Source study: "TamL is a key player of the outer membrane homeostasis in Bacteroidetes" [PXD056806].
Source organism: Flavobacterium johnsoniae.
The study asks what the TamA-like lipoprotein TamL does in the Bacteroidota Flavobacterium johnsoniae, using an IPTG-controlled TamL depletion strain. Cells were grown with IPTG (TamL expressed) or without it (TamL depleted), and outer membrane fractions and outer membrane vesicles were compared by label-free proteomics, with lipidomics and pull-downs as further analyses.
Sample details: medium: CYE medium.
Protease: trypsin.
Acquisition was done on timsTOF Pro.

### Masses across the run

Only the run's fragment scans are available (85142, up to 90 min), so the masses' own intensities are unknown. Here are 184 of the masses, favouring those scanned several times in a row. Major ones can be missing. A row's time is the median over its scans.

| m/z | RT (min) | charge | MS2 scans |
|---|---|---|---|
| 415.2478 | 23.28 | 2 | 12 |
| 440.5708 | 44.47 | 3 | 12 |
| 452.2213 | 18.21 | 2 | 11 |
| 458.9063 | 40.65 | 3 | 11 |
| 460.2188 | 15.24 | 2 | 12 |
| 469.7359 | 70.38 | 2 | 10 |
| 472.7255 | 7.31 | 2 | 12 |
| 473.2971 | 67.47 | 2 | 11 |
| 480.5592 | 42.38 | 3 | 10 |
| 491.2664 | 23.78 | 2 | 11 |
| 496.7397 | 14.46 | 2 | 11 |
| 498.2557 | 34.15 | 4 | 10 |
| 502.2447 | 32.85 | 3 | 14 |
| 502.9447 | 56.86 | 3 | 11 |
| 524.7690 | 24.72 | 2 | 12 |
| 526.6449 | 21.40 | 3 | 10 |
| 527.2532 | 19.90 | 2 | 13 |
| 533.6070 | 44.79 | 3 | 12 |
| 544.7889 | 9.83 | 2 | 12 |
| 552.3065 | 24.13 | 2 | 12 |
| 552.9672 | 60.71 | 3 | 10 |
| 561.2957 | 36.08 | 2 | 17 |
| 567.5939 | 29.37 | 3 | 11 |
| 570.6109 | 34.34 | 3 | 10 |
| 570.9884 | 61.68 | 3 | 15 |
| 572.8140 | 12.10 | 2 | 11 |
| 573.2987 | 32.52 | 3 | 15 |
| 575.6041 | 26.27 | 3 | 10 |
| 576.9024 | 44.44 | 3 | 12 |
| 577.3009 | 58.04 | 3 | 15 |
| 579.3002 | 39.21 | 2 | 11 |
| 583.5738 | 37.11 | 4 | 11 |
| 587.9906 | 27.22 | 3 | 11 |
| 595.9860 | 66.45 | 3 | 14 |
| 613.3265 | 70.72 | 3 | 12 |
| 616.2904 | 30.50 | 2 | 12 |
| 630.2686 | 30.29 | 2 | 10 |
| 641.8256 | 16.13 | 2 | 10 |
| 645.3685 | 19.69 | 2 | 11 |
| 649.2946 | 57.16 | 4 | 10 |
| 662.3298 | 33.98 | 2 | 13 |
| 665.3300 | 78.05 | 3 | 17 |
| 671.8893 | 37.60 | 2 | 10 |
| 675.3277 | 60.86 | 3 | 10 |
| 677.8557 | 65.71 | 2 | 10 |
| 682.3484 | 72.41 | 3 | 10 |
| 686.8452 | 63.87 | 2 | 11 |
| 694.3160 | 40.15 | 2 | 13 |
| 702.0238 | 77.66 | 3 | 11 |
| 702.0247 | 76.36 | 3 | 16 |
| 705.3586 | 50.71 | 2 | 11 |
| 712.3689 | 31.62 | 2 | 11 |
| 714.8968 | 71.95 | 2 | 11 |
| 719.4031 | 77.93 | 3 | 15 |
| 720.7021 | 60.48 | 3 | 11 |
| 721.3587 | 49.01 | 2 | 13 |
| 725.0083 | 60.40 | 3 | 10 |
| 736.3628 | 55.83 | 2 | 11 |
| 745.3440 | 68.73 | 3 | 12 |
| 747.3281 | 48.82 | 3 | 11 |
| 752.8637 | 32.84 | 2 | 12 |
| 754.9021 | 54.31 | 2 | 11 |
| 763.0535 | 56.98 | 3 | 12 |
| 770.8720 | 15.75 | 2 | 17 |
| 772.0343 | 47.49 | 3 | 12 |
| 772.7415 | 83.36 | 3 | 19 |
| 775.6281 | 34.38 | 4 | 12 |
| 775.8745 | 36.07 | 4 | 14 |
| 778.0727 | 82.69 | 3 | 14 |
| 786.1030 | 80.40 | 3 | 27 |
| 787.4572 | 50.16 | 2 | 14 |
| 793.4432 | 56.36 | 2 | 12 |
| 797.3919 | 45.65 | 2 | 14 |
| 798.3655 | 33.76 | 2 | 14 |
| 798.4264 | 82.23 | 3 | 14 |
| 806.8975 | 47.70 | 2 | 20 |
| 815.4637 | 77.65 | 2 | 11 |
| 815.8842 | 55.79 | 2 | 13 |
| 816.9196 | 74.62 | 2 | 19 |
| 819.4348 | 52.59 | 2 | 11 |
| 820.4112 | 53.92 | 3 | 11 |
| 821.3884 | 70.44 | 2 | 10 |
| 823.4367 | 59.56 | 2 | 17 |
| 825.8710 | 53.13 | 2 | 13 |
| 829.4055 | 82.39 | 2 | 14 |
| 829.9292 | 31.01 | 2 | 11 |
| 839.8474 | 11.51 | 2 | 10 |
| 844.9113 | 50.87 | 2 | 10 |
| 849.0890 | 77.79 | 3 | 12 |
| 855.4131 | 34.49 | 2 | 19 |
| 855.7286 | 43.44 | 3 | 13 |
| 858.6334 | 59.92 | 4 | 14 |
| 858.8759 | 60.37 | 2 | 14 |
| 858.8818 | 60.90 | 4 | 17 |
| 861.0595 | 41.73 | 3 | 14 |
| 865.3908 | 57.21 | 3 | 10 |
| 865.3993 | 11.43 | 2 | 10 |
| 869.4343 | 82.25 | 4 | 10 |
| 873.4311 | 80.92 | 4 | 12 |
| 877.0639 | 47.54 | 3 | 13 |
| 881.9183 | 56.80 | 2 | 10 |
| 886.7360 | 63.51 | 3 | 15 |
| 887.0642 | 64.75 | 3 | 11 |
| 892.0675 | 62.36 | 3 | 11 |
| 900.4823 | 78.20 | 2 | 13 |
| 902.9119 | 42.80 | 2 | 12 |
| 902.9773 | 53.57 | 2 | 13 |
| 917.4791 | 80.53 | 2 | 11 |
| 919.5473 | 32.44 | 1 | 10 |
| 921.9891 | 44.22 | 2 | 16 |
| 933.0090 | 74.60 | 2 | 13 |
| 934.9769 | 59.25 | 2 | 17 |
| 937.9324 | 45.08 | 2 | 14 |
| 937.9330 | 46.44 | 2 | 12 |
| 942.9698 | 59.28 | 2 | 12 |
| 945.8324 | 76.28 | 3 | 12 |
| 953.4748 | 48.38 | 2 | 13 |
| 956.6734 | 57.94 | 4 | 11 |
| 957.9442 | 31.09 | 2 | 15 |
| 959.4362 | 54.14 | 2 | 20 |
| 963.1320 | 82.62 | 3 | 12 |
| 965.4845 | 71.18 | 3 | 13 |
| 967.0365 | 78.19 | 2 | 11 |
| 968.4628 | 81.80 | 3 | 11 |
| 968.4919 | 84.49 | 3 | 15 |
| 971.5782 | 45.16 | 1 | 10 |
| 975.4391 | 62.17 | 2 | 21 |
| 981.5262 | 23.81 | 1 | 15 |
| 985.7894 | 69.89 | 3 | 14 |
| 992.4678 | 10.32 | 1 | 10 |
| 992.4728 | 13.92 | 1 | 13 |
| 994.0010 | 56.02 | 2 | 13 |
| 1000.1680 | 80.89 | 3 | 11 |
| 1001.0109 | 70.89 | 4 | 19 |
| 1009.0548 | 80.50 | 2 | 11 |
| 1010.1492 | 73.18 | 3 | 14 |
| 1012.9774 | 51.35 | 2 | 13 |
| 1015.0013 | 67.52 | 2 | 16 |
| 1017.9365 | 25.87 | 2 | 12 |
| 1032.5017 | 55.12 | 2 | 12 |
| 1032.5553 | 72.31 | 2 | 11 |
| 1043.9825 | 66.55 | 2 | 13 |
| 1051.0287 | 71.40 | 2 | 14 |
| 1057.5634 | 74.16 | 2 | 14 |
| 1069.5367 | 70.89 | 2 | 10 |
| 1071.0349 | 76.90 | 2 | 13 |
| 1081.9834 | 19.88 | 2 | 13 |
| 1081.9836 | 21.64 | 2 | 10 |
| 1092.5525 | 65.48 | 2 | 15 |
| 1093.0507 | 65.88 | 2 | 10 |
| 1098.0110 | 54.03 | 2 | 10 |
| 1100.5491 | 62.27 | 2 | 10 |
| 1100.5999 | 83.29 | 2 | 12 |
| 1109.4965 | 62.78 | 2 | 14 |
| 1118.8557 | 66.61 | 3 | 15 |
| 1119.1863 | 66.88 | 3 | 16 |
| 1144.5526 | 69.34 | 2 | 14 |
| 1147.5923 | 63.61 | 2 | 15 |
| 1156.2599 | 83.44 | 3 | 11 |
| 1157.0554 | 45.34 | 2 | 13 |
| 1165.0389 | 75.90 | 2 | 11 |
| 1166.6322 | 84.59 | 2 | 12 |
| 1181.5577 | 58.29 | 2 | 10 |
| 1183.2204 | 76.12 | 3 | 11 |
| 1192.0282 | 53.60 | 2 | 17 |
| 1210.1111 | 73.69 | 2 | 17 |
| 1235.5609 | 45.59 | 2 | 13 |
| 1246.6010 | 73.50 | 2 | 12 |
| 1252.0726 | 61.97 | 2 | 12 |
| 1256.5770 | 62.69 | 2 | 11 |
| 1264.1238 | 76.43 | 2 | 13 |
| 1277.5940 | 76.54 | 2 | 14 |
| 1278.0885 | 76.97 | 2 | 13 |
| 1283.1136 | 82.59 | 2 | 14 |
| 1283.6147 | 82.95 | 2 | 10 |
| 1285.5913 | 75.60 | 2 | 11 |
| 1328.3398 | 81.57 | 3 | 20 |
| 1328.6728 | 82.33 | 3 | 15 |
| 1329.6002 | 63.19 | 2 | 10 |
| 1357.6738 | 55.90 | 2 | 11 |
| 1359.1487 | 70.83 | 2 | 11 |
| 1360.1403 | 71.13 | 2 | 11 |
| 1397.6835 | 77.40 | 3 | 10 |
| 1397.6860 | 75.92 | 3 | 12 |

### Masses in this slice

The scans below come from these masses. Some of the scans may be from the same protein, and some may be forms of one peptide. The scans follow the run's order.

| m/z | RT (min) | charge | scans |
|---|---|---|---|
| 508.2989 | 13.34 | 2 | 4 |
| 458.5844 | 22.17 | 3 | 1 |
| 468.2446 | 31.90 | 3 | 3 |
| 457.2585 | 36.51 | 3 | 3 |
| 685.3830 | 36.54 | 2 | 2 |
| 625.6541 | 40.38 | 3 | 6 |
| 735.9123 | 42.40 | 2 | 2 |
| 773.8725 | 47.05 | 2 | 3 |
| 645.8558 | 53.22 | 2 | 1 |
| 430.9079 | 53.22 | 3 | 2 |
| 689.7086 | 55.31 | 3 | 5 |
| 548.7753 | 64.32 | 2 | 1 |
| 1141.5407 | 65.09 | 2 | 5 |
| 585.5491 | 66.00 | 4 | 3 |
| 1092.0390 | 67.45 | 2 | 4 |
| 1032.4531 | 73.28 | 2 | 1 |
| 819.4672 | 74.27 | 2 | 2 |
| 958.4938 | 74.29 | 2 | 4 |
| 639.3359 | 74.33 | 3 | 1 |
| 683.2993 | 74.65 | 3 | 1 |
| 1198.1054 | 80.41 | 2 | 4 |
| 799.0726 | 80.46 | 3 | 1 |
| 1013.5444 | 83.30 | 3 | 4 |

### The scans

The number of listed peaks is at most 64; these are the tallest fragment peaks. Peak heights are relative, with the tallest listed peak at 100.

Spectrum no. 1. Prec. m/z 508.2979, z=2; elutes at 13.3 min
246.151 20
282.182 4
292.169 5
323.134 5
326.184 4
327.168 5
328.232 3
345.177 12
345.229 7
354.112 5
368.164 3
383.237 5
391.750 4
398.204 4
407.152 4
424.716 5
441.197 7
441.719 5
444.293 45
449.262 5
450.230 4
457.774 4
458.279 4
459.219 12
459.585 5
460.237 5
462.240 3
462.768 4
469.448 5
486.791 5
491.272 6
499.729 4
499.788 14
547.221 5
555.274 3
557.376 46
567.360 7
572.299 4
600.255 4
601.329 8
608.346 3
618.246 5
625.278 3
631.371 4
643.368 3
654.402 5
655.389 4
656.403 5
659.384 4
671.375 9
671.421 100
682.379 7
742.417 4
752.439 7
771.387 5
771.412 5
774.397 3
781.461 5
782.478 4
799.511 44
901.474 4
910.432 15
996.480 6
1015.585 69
First choice: TDKNLVVAR - confident, 99%
Protein: DNA-directed RNA polymerase subunit beta' (rpoC, A5FIJ4)
Assigned peaks: y2 246.15 | y3 345.23 | y4 444.29 | y5 557.38 | y6 671.42 | y7 799.51 | y8++ 457.77 | b3 345.18 | b4 459.22 | b5 572.30 | b6 671.38 | y6-NH3 654.40 | y7-NH3 782.48 | y7-NH3++ 391.75 | y8-NH3++ 449.26 | b3-H2O 327.17 | b5-NH3 555.27 | b7-H2O 752.44 | prec-NH3++ 499.79 | prec 1015.59 | y8++ iso1 458.28

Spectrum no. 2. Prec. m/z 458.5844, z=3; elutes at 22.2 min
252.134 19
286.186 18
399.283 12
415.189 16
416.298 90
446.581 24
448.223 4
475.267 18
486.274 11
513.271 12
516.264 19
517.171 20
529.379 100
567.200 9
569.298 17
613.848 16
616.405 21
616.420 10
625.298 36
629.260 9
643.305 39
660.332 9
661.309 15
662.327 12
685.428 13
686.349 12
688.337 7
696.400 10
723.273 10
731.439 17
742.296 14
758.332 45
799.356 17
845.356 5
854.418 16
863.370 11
First choice: ELRDEN(+0.98)SLLKR - leaning, 75%
Protein: DNA-directed RNA polymerase subunit beta' (rpoC, A5FIJ4), if the peptide is right
Assigned peaks: y3 416.30 | y4 529.38 | y5 616.42 | y6 731.44 | b5 643.31 | b6 758.33 | b7 845.36 | y2-NH3 286.19 | y10-H2O++ 613.85 | b5-H2O 625.30

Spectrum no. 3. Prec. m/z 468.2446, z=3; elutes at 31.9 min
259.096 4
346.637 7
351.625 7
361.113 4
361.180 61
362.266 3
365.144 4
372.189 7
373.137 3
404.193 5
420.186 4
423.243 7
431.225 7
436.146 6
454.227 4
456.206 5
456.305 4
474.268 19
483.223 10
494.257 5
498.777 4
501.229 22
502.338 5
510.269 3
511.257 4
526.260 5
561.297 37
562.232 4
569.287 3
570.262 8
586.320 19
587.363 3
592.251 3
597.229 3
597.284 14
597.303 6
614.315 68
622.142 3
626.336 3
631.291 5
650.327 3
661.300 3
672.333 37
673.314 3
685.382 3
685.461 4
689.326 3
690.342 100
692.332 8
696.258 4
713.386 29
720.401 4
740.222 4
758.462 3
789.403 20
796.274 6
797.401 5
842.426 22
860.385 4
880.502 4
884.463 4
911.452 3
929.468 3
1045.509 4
First choice: KNEEIVESLGER - confident, 99%
Protein: DNA-directed RNA polymerase subunit beta' (rpoC, A5FIJ4)
Assigned peaks: y3 361.18 | y4 474.27 | y5 561.30 | y6 690.34 | y7 789.40 | b3 372.19 | b4 501.23 | b5 614.32 | b6 713.39 | b7 842.43 | b8 929.47 | y6-H2O 672.33 | y6-NH3 673.31 | b4-H2O 483.22 | b5-NH3 597.28 | b8-H2O 911.45 | a5 586.32 | internal NEE 373.14

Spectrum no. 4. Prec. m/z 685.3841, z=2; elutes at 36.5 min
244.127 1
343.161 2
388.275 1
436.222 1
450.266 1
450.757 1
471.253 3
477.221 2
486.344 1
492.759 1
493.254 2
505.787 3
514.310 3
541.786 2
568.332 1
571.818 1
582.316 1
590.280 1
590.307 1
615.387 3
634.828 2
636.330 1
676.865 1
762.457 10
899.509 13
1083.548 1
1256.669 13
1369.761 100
First choice: INDKHFEVVIR - confident, 99%
Protein: DNA-directed RNA polymerase subunit beta' (rpoC, A5FIJ4)
Assigned peaks: y4 486.34 | y5 615.39 | y6 762.46 | y7 899.51 | y7++ 450.27 | y8++ 514.31 | y9++ 571.82 | y10 1256.67 | b3 343.16 | b4 471.25 | b9++ 541.79 | y8-NH3++ 505.79 | b5-H2O 590.31 | prec-NH3++ 676.87 | prec 1369.76

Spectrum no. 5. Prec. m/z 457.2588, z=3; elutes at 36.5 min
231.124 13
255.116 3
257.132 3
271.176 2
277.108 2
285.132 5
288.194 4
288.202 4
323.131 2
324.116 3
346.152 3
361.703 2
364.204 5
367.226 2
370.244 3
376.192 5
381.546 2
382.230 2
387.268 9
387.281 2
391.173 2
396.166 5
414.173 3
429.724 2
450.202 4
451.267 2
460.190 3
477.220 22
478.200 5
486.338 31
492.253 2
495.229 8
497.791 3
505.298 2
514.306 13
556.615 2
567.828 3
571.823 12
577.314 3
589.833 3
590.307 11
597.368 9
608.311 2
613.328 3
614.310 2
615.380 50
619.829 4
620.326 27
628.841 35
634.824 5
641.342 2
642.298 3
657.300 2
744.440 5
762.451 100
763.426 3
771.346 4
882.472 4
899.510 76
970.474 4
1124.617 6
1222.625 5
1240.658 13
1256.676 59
Same neutral mass as scan 4, at another charge and at about the same time. Shared peaks include scan 4's y4, y5, y6, y7, y8++, y9++ and y10.
First choice: INDKHFEVVIR - confident, 99%
Protein: DNA-directed RNA polymerase subunit beta' (rpoC, A5FIJ4)
Assigned peaks: y2 288.20 | y3 387.27 | y4 486.34 | y5 615.38 | y6 762.45 | y7 899.51 | y8++ 514.31 | y9++ 571.82 | y9+++ 381.55 | y10 1256.68 | y10++ 628.84 | b5 608.31 | b8++ 492.25 | y2-NH3 271.18 | y3-NH3 370.24 | y5-H2O 597.37 | y6-H2O 744.44 | y7-NH3 882.47 | y8-H2O++ 505.30 | y9-H2O 1124.62 | y10-H2O++ 619.83 | y10-NH3++ 620.33 | b5-H2O 590.31 | internal NDKH 495.23

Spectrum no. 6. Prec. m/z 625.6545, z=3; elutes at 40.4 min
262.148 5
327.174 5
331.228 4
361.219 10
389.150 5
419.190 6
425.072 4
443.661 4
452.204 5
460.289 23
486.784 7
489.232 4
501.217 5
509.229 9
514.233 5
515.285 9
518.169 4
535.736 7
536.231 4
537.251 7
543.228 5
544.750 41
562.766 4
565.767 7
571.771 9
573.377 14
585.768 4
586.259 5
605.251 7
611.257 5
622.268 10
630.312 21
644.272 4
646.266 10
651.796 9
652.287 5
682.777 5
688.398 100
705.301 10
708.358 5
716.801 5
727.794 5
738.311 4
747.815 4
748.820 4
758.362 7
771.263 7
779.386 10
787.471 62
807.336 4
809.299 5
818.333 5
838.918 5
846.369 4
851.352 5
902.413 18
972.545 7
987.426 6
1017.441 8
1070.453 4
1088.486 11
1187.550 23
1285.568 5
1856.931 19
First choice: TVKGEDSEGNAVDIVVSR - confident, 99%
Protein: DNA-directed RNA polymerase subunit beta' (rpoC, A5FIJ4)
Assigned peaks: y2 262.15 | y3 361.22 | y4 460.29 | y5 573.38 | y6 688.40 | y7 787.47 | y9 972.55 | y9++ 486.78 | b5 515.29 | b6 630.31 | b8 846.37 | b9++ 452.20 | b10 1017.44 | b10++ 509.23 | b11 1088.49 | b11++ 544.75 | b12 1187.55 | b13++ 651.80 | b11-H2O++ 535.74 | b11-NH3++ 536.23 | b12-NH3++ 585.77 | b13-NH3 1285.57

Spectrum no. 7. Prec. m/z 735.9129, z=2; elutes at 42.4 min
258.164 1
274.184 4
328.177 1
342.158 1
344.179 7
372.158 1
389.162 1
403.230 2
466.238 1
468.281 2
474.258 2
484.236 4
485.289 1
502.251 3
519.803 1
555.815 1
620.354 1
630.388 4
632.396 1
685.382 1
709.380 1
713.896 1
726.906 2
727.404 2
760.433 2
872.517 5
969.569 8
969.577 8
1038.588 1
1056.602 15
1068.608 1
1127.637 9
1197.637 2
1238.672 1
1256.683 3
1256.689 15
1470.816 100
First choice: TIEASPIEKVEVR - confident, 99%
Protein: DNA-directed RNA polymerase subunit beta' (rpoC, A5FIJ4)
Assigned peaks: y2 274.18 | y3 403.23 | y5 630.39 | y7 872.52 | y8 969.57 | y8++ 485.29 | y9 1056.60 | y10 1127.64 | y11 1256.68 | y12++ 685.38 | b3 344.18 | b5 502.25 | b11 1197.64 | y9-H2O 1038.59 | y9-H2O++ 519.80 | y10-NH3++ 555.82 | y11-H2O 1238.67 | b5-H2O 484.24 | prec-H2O++ 726.91 | prec-NH3++ 727.40 | prec 1470.82 | internal PIEK 468.28

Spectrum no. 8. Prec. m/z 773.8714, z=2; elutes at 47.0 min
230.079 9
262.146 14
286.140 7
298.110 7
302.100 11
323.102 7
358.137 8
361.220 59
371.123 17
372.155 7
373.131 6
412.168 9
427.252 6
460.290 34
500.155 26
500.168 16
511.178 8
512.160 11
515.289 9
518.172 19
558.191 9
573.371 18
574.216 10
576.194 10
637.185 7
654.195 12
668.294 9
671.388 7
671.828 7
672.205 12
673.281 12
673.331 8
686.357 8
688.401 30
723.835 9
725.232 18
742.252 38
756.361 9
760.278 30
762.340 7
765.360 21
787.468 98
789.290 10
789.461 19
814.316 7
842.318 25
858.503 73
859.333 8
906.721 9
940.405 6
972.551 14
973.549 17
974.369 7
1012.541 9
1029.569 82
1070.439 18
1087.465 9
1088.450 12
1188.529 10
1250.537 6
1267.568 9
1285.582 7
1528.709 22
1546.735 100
Relative to scan 6, this peptide measures about 328.21 Da lighter. The peaks in common include that scan's y2, y3, y4, y5, y6, y7 and y9. Shifted by that mass: that scan's b6 to 302.10 (b3 here), b11 to 760.28 (b8 here), b12 to 859.33 (b9 here).
First choice: GEDSEGNAVDIVVSR - confident, 99%
Protein: DNA-directed RNA polymerase subunit beta' (rpoC, A5FIJ4)
Assigned peaks: y2 262.15 | y3 361.22 | y4 460.29 | y5 573.37 | y6 688.40 | y7 787.47 | y8 858.50 | y9 972.55 | y10 1029.57 | y10++ 515.29 | b3 302.10 | b5 518.17 | b8 760.28 | b9 859.33 | b10 974.37 | b11 1087.47 | b13 1285.58 | y10-NH3 1012.54 | y13-H2O++ 671.83 | b4-H2O 371.12 | b5-H2O 500.17 | b7-NH3 672.21 | b8-H2O 742.25 | b9-NH3 842.32 | b11-NH3 1070.44 | b13-H2O 1267.57 | prec-NH3++ 765.36 | prec 1546.74 | internal AVD 286.14 | internal VDIV 427.25

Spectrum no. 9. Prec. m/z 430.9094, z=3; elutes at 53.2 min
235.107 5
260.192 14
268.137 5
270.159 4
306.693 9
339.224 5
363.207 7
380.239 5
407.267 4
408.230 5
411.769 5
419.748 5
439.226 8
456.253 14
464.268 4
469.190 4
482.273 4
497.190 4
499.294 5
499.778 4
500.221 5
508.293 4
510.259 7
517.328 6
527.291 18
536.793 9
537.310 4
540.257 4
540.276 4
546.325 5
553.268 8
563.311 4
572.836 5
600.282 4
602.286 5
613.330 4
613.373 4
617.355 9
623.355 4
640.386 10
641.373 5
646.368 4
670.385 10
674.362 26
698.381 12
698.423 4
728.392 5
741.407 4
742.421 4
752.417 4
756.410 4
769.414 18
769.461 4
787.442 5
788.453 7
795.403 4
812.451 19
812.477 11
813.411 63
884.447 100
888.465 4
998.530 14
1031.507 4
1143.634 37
First choice: FAGRLEIEDLK - confident, 99%
Protein: DNA-directed RNA polymerase subunit beta' (rpoC, A5FIJ4)
Assigned peaks: y2 260.19 | y5 617.36 | y8++ 508.29 | y9++ 536.79 | y10 1143.63 | b6 674.36 | b7 787.44 | b9 1031.51 | y6-H2O 728.39 | y8-H2O++ 499.29 | y8-NH3++ 499.78 | y10-H2O++ 563.31 | a6 646.37 | internal GRLE 456.25

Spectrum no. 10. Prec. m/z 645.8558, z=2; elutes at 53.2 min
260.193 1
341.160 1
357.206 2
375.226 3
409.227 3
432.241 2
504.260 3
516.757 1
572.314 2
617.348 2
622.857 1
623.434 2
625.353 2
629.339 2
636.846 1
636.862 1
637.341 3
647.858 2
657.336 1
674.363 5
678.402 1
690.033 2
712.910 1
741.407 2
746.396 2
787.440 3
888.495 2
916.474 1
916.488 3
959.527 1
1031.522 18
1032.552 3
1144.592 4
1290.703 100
Same neutral mass as scan 9, in a different charge state and at about the same time. Shared peaks include that scan's b6, b7, b9, y2 and y5.
First choice: FAGRLEIEDLK - confident, 99%
Protein: DNA-directed RNA polymerase subunit beta' (rpoC, A5FIJ4)
Assigned peaks: y2 260.19 | y3 375.23 | y4 504.26 | y5 617.35 | y6 746.40 | y10++ 572.31 | b4 432.24 | b6 674.36 | b7 787.44 | b8 916.49 | b9 1031.52 | b10 1144.59 | b6-NH3 657.34 | a8 888.50 | prec-H2O++ 636.85 | prec-NH3++ 637.34 | prec 1290.70

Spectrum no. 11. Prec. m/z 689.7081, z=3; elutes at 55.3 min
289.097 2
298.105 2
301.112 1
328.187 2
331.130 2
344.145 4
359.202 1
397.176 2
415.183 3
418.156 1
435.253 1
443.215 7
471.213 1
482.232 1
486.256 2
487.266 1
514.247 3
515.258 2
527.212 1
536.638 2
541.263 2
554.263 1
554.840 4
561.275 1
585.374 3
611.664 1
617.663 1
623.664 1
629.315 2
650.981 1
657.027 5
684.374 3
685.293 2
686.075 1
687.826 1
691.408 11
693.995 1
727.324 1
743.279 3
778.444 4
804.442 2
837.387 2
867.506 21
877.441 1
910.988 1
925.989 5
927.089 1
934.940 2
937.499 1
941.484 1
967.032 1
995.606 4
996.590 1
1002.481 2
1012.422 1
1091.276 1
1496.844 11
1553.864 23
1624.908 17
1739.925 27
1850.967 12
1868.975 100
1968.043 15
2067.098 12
First choice: VVEDAGDSSVLKPGQIISPR - confident, 99%
Protein: DNA-directed RNA polymerase subunit beta' (rpoC, A5FIJ4)
Assigned peaks: y3 359.20 | y5 585.37 | y8 867.51 | y9 995.61 | y10++ 554.84 | y13++ 691.41 | y14 1496.84 | y15 1553.86 | y16 1624.91 | y17 1739.93 | y18 1868.98 | y18+++ 623.66 | y19 1968.04 | b3 328.19 | b4 443.22 | b5 514.25 | y16-NH3++ 804.44 | y18-H2O 1850.97 | y18-H2O++ 925.99 | a5 486.26 | internal VED 344.15 | internal VEDA 415.18

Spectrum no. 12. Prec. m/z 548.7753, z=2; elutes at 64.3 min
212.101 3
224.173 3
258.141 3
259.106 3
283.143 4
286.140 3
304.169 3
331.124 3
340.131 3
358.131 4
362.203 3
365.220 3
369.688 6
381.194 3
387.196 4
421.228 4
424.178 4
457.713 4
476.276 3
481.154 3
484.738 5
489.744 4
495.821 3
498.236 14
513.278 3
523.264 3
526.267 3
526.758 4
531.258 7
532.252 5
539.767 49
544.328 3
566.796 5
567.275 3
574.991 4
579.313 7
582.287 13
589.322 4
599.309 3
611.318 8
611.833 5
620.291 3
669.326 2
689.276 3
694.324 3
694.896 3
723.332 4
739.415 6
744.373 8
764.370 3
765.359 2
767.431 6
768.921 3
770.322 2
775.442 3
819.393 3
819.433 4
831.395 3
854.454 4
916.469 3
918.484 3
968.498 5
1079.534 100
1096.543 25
First choice: QNDKLYGMK - confident, 99%
Protein: DNA-directed RNA polymerase subunit beta' (rpoC, A5FIJ4)
Assigned peaks: y4 498.24 | y5 611.32 | y6 739.42 | y7 854.45 | y8 968.50 | y8++ 484.74 | b3 358.13 | b5 599.31 | b7 819.39 | b3-H2O 340.13 | b5-NH3 582.29 | b6-H2O 744.37 | prec-H2O++ 539.77 | prec 1096.54

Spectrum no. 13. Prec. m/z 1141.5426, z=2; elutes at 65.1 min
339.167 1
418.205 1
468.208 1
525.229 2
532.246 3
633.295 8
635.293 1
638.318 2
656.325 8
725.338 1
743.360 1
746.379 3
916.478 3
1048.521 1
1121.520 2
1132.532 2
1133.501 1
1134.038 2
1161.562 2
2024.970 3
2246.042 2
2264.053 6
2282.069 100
First choice: EQVEGISTNYNMGLITNNER - fairly confident, 90%
Protein: DNA-directed RNA polymerase subunit beta' (rpoC, A5FIJ4)
Assigned peaks: y3 418.21 | y4 532.25 | y5 633.30 | y6 746.38 | y8 916.48 | y10 1161.56 | y18 2024.97 | b6 656.33 | b7 743.36 | b10 1121.52 | b3-H2O 339.17 | b4-H2O 468.21 | b5-H2O 525.23 | b6-H2O 638.32 | b7-H2O 725.34 | prec-H2O++ 1132.53 | prec 2282.07

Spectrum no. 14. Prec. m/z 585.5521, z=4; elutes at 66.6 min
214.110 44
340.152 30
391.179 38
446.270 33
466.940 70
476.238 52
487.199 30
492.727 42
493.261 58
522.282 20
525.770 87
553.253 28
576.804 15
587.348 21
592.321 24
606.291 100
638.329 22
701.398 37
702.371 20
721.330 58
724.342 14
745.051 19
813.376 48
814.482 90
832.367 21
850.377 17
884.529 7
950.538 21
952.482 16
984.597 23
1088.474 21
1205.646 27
First choice: RLHDVSQDVIVNIEDC(+57.02)GTLR - fairly confident, 90%
Protein: DNA-directed RNA polymerase subunit beta' (rpoC, A5FIJ4)
Assigned peaks: y4 446.27 | y5 606.29 | y6 721.33 | y7 850.38 | b4 522.28 | b8++ 476.24 | b9++ 525.77 | y7-H2O 832.37

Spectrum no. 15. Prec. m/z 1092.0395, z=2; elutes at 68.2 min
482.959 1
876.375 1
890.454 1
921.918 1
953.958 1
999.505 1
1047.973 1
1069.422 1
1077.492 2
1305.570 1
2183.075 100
First choice: LHDVSQDVIVNIEDC(+57.02)GTLR - tentative, 60%
Protein: DNA-directed RNA polymerase subunit beta' (rpoC, A5FIJ4), if the peptide is right
Assigned peaks: y9 1077.49 | prec 2183.08

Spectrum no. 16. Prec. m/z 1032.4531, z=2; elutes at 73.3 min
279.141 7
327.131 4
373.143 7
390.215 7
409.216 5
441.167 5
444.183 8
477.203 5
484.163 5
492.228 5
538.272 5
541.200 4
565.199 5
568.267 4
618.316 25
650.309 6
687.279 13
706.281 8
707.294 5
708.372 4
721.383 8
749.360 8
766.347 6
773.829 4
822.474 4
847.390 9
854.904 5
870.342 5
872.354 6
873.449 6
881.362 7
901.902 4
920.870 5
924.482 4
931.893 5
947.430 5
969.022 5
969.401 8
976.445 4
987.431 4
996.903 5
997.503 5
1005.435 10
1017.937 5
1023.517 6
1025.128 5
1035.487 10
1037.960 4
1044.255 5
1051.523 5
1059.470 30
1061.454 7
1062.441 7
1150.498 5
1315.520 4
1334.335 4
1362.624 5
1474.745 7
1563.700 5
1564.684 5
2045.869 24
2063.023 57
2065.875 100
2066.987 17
First choice: EDQQGFNSVYM(+15.99)MLDSGAR - fairly confident, 85%
Protein: DNA-directed RNA polymerase subunit beta' (rpoC, A5FIJ4)
Assigned peaks: y4 390.22 | y6 618.32 | y7 749.36 | y9 1059.47 | y14 1563.70 | b3 373.14 | b9 1005.44 | b11 1315.52 | y14-NH3++ 773.83 | y16-NH3++ 901.90 | b4-NH3 484.16 | b5-NH3 541.20 | b6-H2O 687.28 | b9-H2O 987.43 | b10-H2O 1150.50

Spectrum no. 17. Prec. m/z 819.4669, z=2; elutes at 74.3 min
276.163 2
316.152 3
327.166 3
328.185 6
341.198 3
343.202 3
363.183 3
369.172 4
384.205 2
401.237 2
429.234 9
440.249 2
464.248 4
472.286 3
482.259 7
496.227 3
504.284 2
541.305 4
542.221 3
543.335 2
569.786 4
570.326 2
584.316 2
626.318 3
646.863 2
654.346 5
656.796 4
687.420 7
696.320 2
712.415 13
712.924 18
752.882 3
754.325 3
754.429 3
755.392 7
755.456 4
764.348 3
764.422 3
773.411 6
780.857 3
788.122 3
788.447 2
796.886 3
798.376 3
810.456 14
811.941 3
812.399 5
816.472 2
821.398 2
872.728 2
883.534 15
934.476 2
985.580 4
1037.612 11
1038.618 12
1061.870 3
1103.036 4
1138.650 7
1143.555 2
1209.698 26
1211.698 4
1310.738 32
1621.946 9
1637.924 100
First choice: DVITATAT(-18.01)PVLQGITR - fairly confident, 85%
Protein: DNA-directed RNA polymerase subunit beta' (rpoC, A5FIJ4)
Assigned peaks: y2 276.16 | y6 687.42 | y8 883.53 | y10 1037.61 | y11 1138.65 | y12 1209.70 | y13 1310.74 | y14++ 712.42 | b3 328.19 | b4 429.23 | b8 755.39 | y13-H2O++ 646.86 | b5-H2O 482.26 | b7-H2O 654.35 | a4 401.24 | prec-H2O++ 810.46 | prec 1637.92 | internal ATAT(-18.01) 327.17 | y10 iso1 1038.62

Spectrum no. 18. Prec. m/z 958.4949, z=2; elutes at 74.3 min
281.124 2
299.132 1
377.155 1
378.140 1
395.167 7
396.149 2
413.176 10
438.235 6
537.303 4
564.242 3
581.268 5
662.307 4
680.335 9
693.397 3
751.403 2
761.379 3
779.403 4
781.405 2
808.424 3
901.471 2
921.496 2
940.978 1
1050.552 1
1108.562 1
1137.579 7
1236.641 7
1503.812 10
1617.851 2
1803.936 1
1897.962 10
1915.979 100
First choice: NPSNPAVVSEIDGVVSFGK - confident, 99%
Protein: DNA-directed RNA polymerase subunit beta' (rpoC, A5FIJ4)
Assigned peaks: y4 438.24 | y5 537.30 | y7 693.40 | y8 808.42 | y9 921.50 | y10 1050.55 | y11 1137.58 | y12 1236.64 | y15 1503.81 | y16 1617.85 | y18++ 901.47 | b3 299.13 | b4 413.18 | b6 581.27 | b7 680.34 | b8 779.40 | b11 1108.56 | b3-H2O 281.12 | b4-H2O 395.17 | b4-NH3 396.15 | b6-NH3 564.24 | prec 1915.98

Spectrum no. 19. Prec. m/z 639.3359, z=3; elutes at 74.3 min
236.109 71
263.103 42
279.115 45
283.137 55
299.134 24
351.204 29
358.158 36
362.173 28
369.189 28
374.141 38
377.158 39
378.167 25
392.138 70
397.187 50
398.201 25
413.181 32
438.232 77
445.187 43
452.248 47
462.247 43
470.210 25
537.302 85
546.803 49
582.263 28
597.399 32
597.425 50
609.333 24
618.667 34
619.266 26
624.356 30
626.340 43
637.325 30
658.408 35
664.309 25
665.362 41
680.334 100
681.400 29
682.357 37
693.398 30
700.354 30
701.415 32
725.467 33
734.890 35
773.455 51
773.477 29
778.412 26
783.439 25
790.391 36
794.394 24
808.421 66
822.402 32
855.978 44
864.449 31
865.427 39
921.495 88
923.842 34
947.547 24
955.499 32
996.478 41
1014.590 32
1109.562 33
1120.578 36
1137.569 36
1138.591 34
The same neutral mass as scan 18, at another charge and at about the same time. Shared peaks include scan 18's b4, b7, y4, y5, y7, y8, y9 and y11.
First choice: NPSNPAVVSEIDGVVSFGK - fairly confident, 90%
Protein: DNA-directed RNA polymerase subunit beta' (rpoC, A5FIJ4)
Assigned peaks: y3 351.20 | y4 438.23 | y5 537.30 | y7 693.40 | y8 808.42 | y9 921.50 | y11 1137.57 | b3 299.13 | b4 413.18 | b7 680.33 | y9-H2O++ 452.25 | internal NPA 283.14 | internal EID 358.16

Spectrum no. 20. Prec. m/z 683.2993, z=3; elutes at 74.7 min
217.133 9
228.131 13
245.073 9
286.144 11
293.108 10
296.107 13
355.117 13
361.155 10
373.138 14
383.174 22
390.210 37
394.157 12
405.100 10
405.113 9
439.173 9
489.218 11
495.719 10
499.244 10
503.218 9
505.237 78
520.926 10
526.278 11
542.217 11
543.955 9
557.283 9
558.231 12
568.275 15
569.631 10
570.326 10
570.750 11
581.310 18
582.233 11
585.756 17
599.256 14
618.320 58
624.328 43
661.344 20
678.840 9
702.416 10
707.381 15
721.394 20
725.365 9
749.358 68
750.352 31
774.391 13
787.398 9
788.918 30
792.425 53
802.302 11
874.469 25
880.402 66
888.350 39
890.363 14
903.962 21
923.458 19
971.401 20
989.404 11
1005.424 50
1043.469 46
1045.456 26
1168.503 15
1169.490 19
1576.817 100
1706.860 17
Compared with scan 16, the neutral mass is about 16.02 Da lighter. The peaks in common include that scan's b3, b9, y4, y6 and y7. Moved by the same mass: that scan's y9 to 1043.47.
First choice: EDQQGFNSVYMMLDSGAR - fairly confident, 90%
Protein: DNA-directed RNA polymerase subunit beta' (rpoC, A5FIJ4)
Assigned peaks: y4 390.21 | y5 505.24 | y6 618.32 | y7 749.36 | y8 880.40 | y9 1043.47 | b2 245.07 | b3 373.14 | b9 1005.42 | b10 1168.50 | b7-NH3 802.30 | b8-H2O 888.35

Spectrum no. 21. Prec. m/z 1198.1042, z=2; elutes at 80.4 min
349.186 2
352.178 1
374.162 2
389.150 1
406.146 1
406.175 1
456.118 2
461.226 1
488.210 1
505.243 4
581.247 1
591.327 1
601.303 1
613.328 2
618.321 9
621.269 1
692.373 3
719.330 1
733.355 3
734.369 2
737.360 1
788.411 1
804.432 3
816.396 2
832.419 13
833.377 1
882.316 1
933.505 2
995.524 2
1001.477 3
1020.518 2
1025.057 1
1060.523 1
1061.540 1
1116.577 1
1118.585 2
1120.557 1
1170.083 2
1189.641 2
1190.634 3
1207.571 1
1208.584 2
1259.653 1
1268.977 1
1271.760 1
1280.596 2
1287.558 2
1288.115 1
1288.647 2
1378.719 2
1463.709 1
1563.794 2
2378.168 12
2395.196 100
First choice: YNQVIDVWTSANAQLTELAMK - confident, 99%
Protein: DNA-directed RNA polymerase subunit beta' (rpoC, A5FIJ4)
Assigned peaks: y3 349.19 | y5 591.33 | y6 692.37 | y8 933.51 | y10 1118.59 | y11 1189.64 | y14 1563.79 | y18++ 995.52 | y20++ 1116.58 | b3 406.18 | b4 505.24 | b5 618.32 | b6 733.36 | b7 832.42 | y7-NH3 788.41 | y12-NH3 1259.65 | b3-NH3 389.15 | b4-NH3 488.21 | b5-NH3 601.30 | b8-NH3 1001.48 | a7 804.43 | prec 2395.20

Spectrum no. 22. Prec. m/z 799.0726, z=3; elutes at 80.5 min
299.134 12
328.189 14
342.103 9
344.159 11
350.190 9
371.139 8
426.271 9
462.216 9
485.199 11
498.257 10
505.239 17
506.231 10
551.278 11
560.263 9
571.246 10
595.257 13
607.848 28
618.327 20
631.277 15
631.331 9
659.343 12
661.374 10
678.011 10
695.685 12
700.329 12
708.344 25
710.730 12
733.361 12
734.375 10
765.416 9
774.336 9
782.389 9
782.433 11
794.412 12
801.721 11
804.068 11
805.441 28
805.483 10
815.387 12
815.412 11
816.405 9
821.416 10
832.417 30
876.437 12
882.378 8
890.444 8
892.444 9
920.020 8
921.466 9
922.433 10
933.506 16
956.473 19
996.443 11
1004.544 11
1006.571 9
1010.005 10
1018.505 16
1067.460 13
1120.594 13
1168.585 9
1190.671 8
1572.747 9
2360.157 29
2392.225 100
The same neutral mass as scan 21, at another charge and at about the same time. The peaks in common include scan 21's b4, b5, b6, b7 and y8.
First choice: YNQVIDVWTSANAQLTELAMK - fairly confident, 90%
Protein: DNA-directed RNA polymerase subunit beta' (rpoC, A5FIJ4)
Assigned peaks: y7 805.44 | y8 933.51 | y9 1004.54 | y14++ 782.39 | b4 505.24 | b5 618.33 | b6 733.36 | b7 832.42 | b8 1018.51 | y10-NH3++ 551.28 | b7-NH3 815.39 | b14-H2O 1572.75 | internal VID 328.19 | internal SANA 344.16

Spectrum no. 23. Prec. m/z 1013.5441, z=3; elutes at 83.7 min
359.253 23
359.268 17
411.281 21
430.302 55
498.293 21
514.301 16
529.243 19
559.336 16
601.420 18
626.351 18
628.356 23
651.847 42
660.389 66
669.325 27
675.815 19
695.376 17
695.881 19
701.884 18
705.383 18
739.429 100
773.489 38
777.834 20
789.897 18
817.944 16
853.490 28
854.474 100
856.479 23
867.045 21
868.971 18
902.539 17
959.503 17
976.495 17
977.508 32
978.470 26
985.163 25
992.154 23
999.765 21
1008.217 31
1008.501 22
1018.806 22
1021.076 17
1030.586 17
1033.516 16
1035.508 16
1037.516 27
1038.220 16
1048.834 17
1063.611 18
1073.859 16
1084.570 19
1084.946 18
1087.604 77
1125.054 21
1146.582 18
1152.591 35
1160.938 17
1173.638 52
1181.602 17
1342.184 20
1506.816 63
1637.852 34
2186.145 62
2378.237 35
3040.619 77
First choice: VALQDVINPLTNEVMVQSGQ(+0.98)QITEAIVK - tentative, 45% or VALQDVINPLTNEVMVQSGQQ(+0.98)ITEAIVK - tentative, 45%
Protein: DNA-directed RNA polymerase subunit beta' (rpoC, A5FIJ4)
Assigned peaks, assuming the first: y3 359.27 | y4 430.30 | y5 559.34 | y6 660.39 | y7 773.49 | y9 1030.59 | y10 1087.60 | y12++ 651.85 | y20 2186.15 | b6 626.35 | b7 739.43 | b8 853.49 | b10 1063.61 | b14 1506.82 | b15 1637.85 | y20-H2O++ 1084.57

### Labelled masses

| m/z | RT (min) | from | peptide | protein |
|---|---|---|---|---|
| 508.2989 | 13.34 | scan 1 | TDKNLVVAR | rpoC |
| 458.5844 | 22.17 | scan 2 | ELRDEN(+0.98)SLLKR (uncertain) | rpoC, if the peptide is right |
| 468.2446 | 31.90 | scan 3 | KNEEIVESLGER | rpoC |
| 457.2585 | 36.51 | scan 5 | INDKHFEVVIR | rpoC |
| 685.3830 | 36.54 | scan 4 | INDKHFEVVIR | rpoC |
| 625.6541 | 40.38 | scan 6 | TVKGEDSEGNAVDIVVSR | rpoC |
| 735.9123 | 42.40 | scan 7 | TIEASPIEKVEVR | rpoC |
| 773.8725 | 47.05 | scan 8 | GEDSEGNAVDIVVSR | rpoC |
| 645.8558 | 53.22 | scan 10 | FAGRLEIEDLK | rpoC |
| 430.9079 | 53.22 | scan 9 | FAGRLEIEDLK | rpoC |
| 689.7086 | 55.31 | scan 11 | VVEDAGDSSVLKPGQIISPR | rpoC |
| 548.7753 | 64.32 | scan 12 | QNDKLYGMK | rpoC |
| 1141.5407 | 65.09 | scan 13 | EQVEGISTNYNMGLITNNER | rpoC |
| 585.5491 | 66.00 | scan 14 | RLHDVSQDVIVNIEDC(+57.02)GTLR | rpoC |
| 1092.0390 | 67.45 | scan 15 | LHDVSQDVIVNIEDC(+57.02)GTLR (uncertain) | rpoC, if the peptide is right |
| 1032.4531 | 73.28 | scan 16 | EDQQGFNSVYM(+15.99)MLDSGAR | rpoC |
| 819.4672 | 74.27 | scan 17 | DVITATAT(-18.01)PVLQGITR | rpoC |
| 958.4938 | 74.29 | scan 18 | NPSNPAVVSEIDGVVSFGK | rpoC |
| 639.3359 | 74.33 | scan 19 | NPSNPAVVSEIDGVVSFGK | rpoC |
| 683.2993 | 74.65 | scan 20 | EDQQGFNSVYMMLDSGAR | rpoC |
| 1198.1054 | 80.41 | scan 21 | YNQVIDVWTSANAQLTELAMK | rpoC |
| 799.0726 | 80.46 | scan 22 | YNQVIDVWTSANAQLTELAMK | rpoC |
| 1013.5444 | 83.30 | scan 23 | VALQDVINPLTNEVMVQSGQ(+0.98)QITEAIVK (site uncertain) | rpoC |

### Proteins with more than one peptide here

- Scans 1, 3, 4, 5, 6, 7, 8, 9, 10, 11, 12, 13, 14, 16, 17, 18, 19, 20, 21, 22 and 23: 16 peptides of DNA-directed RNA polymerase subunit beta' (rpoC, A5FIJ4). These scans cover residues 679-719, 723-740, 814-833, 842-853, 858-898, 969-997, 1156-1174, 1254-1264, 1294-1322 and 1334-1358 of its 1436 residues. Scans 2 and 15 may belong here too.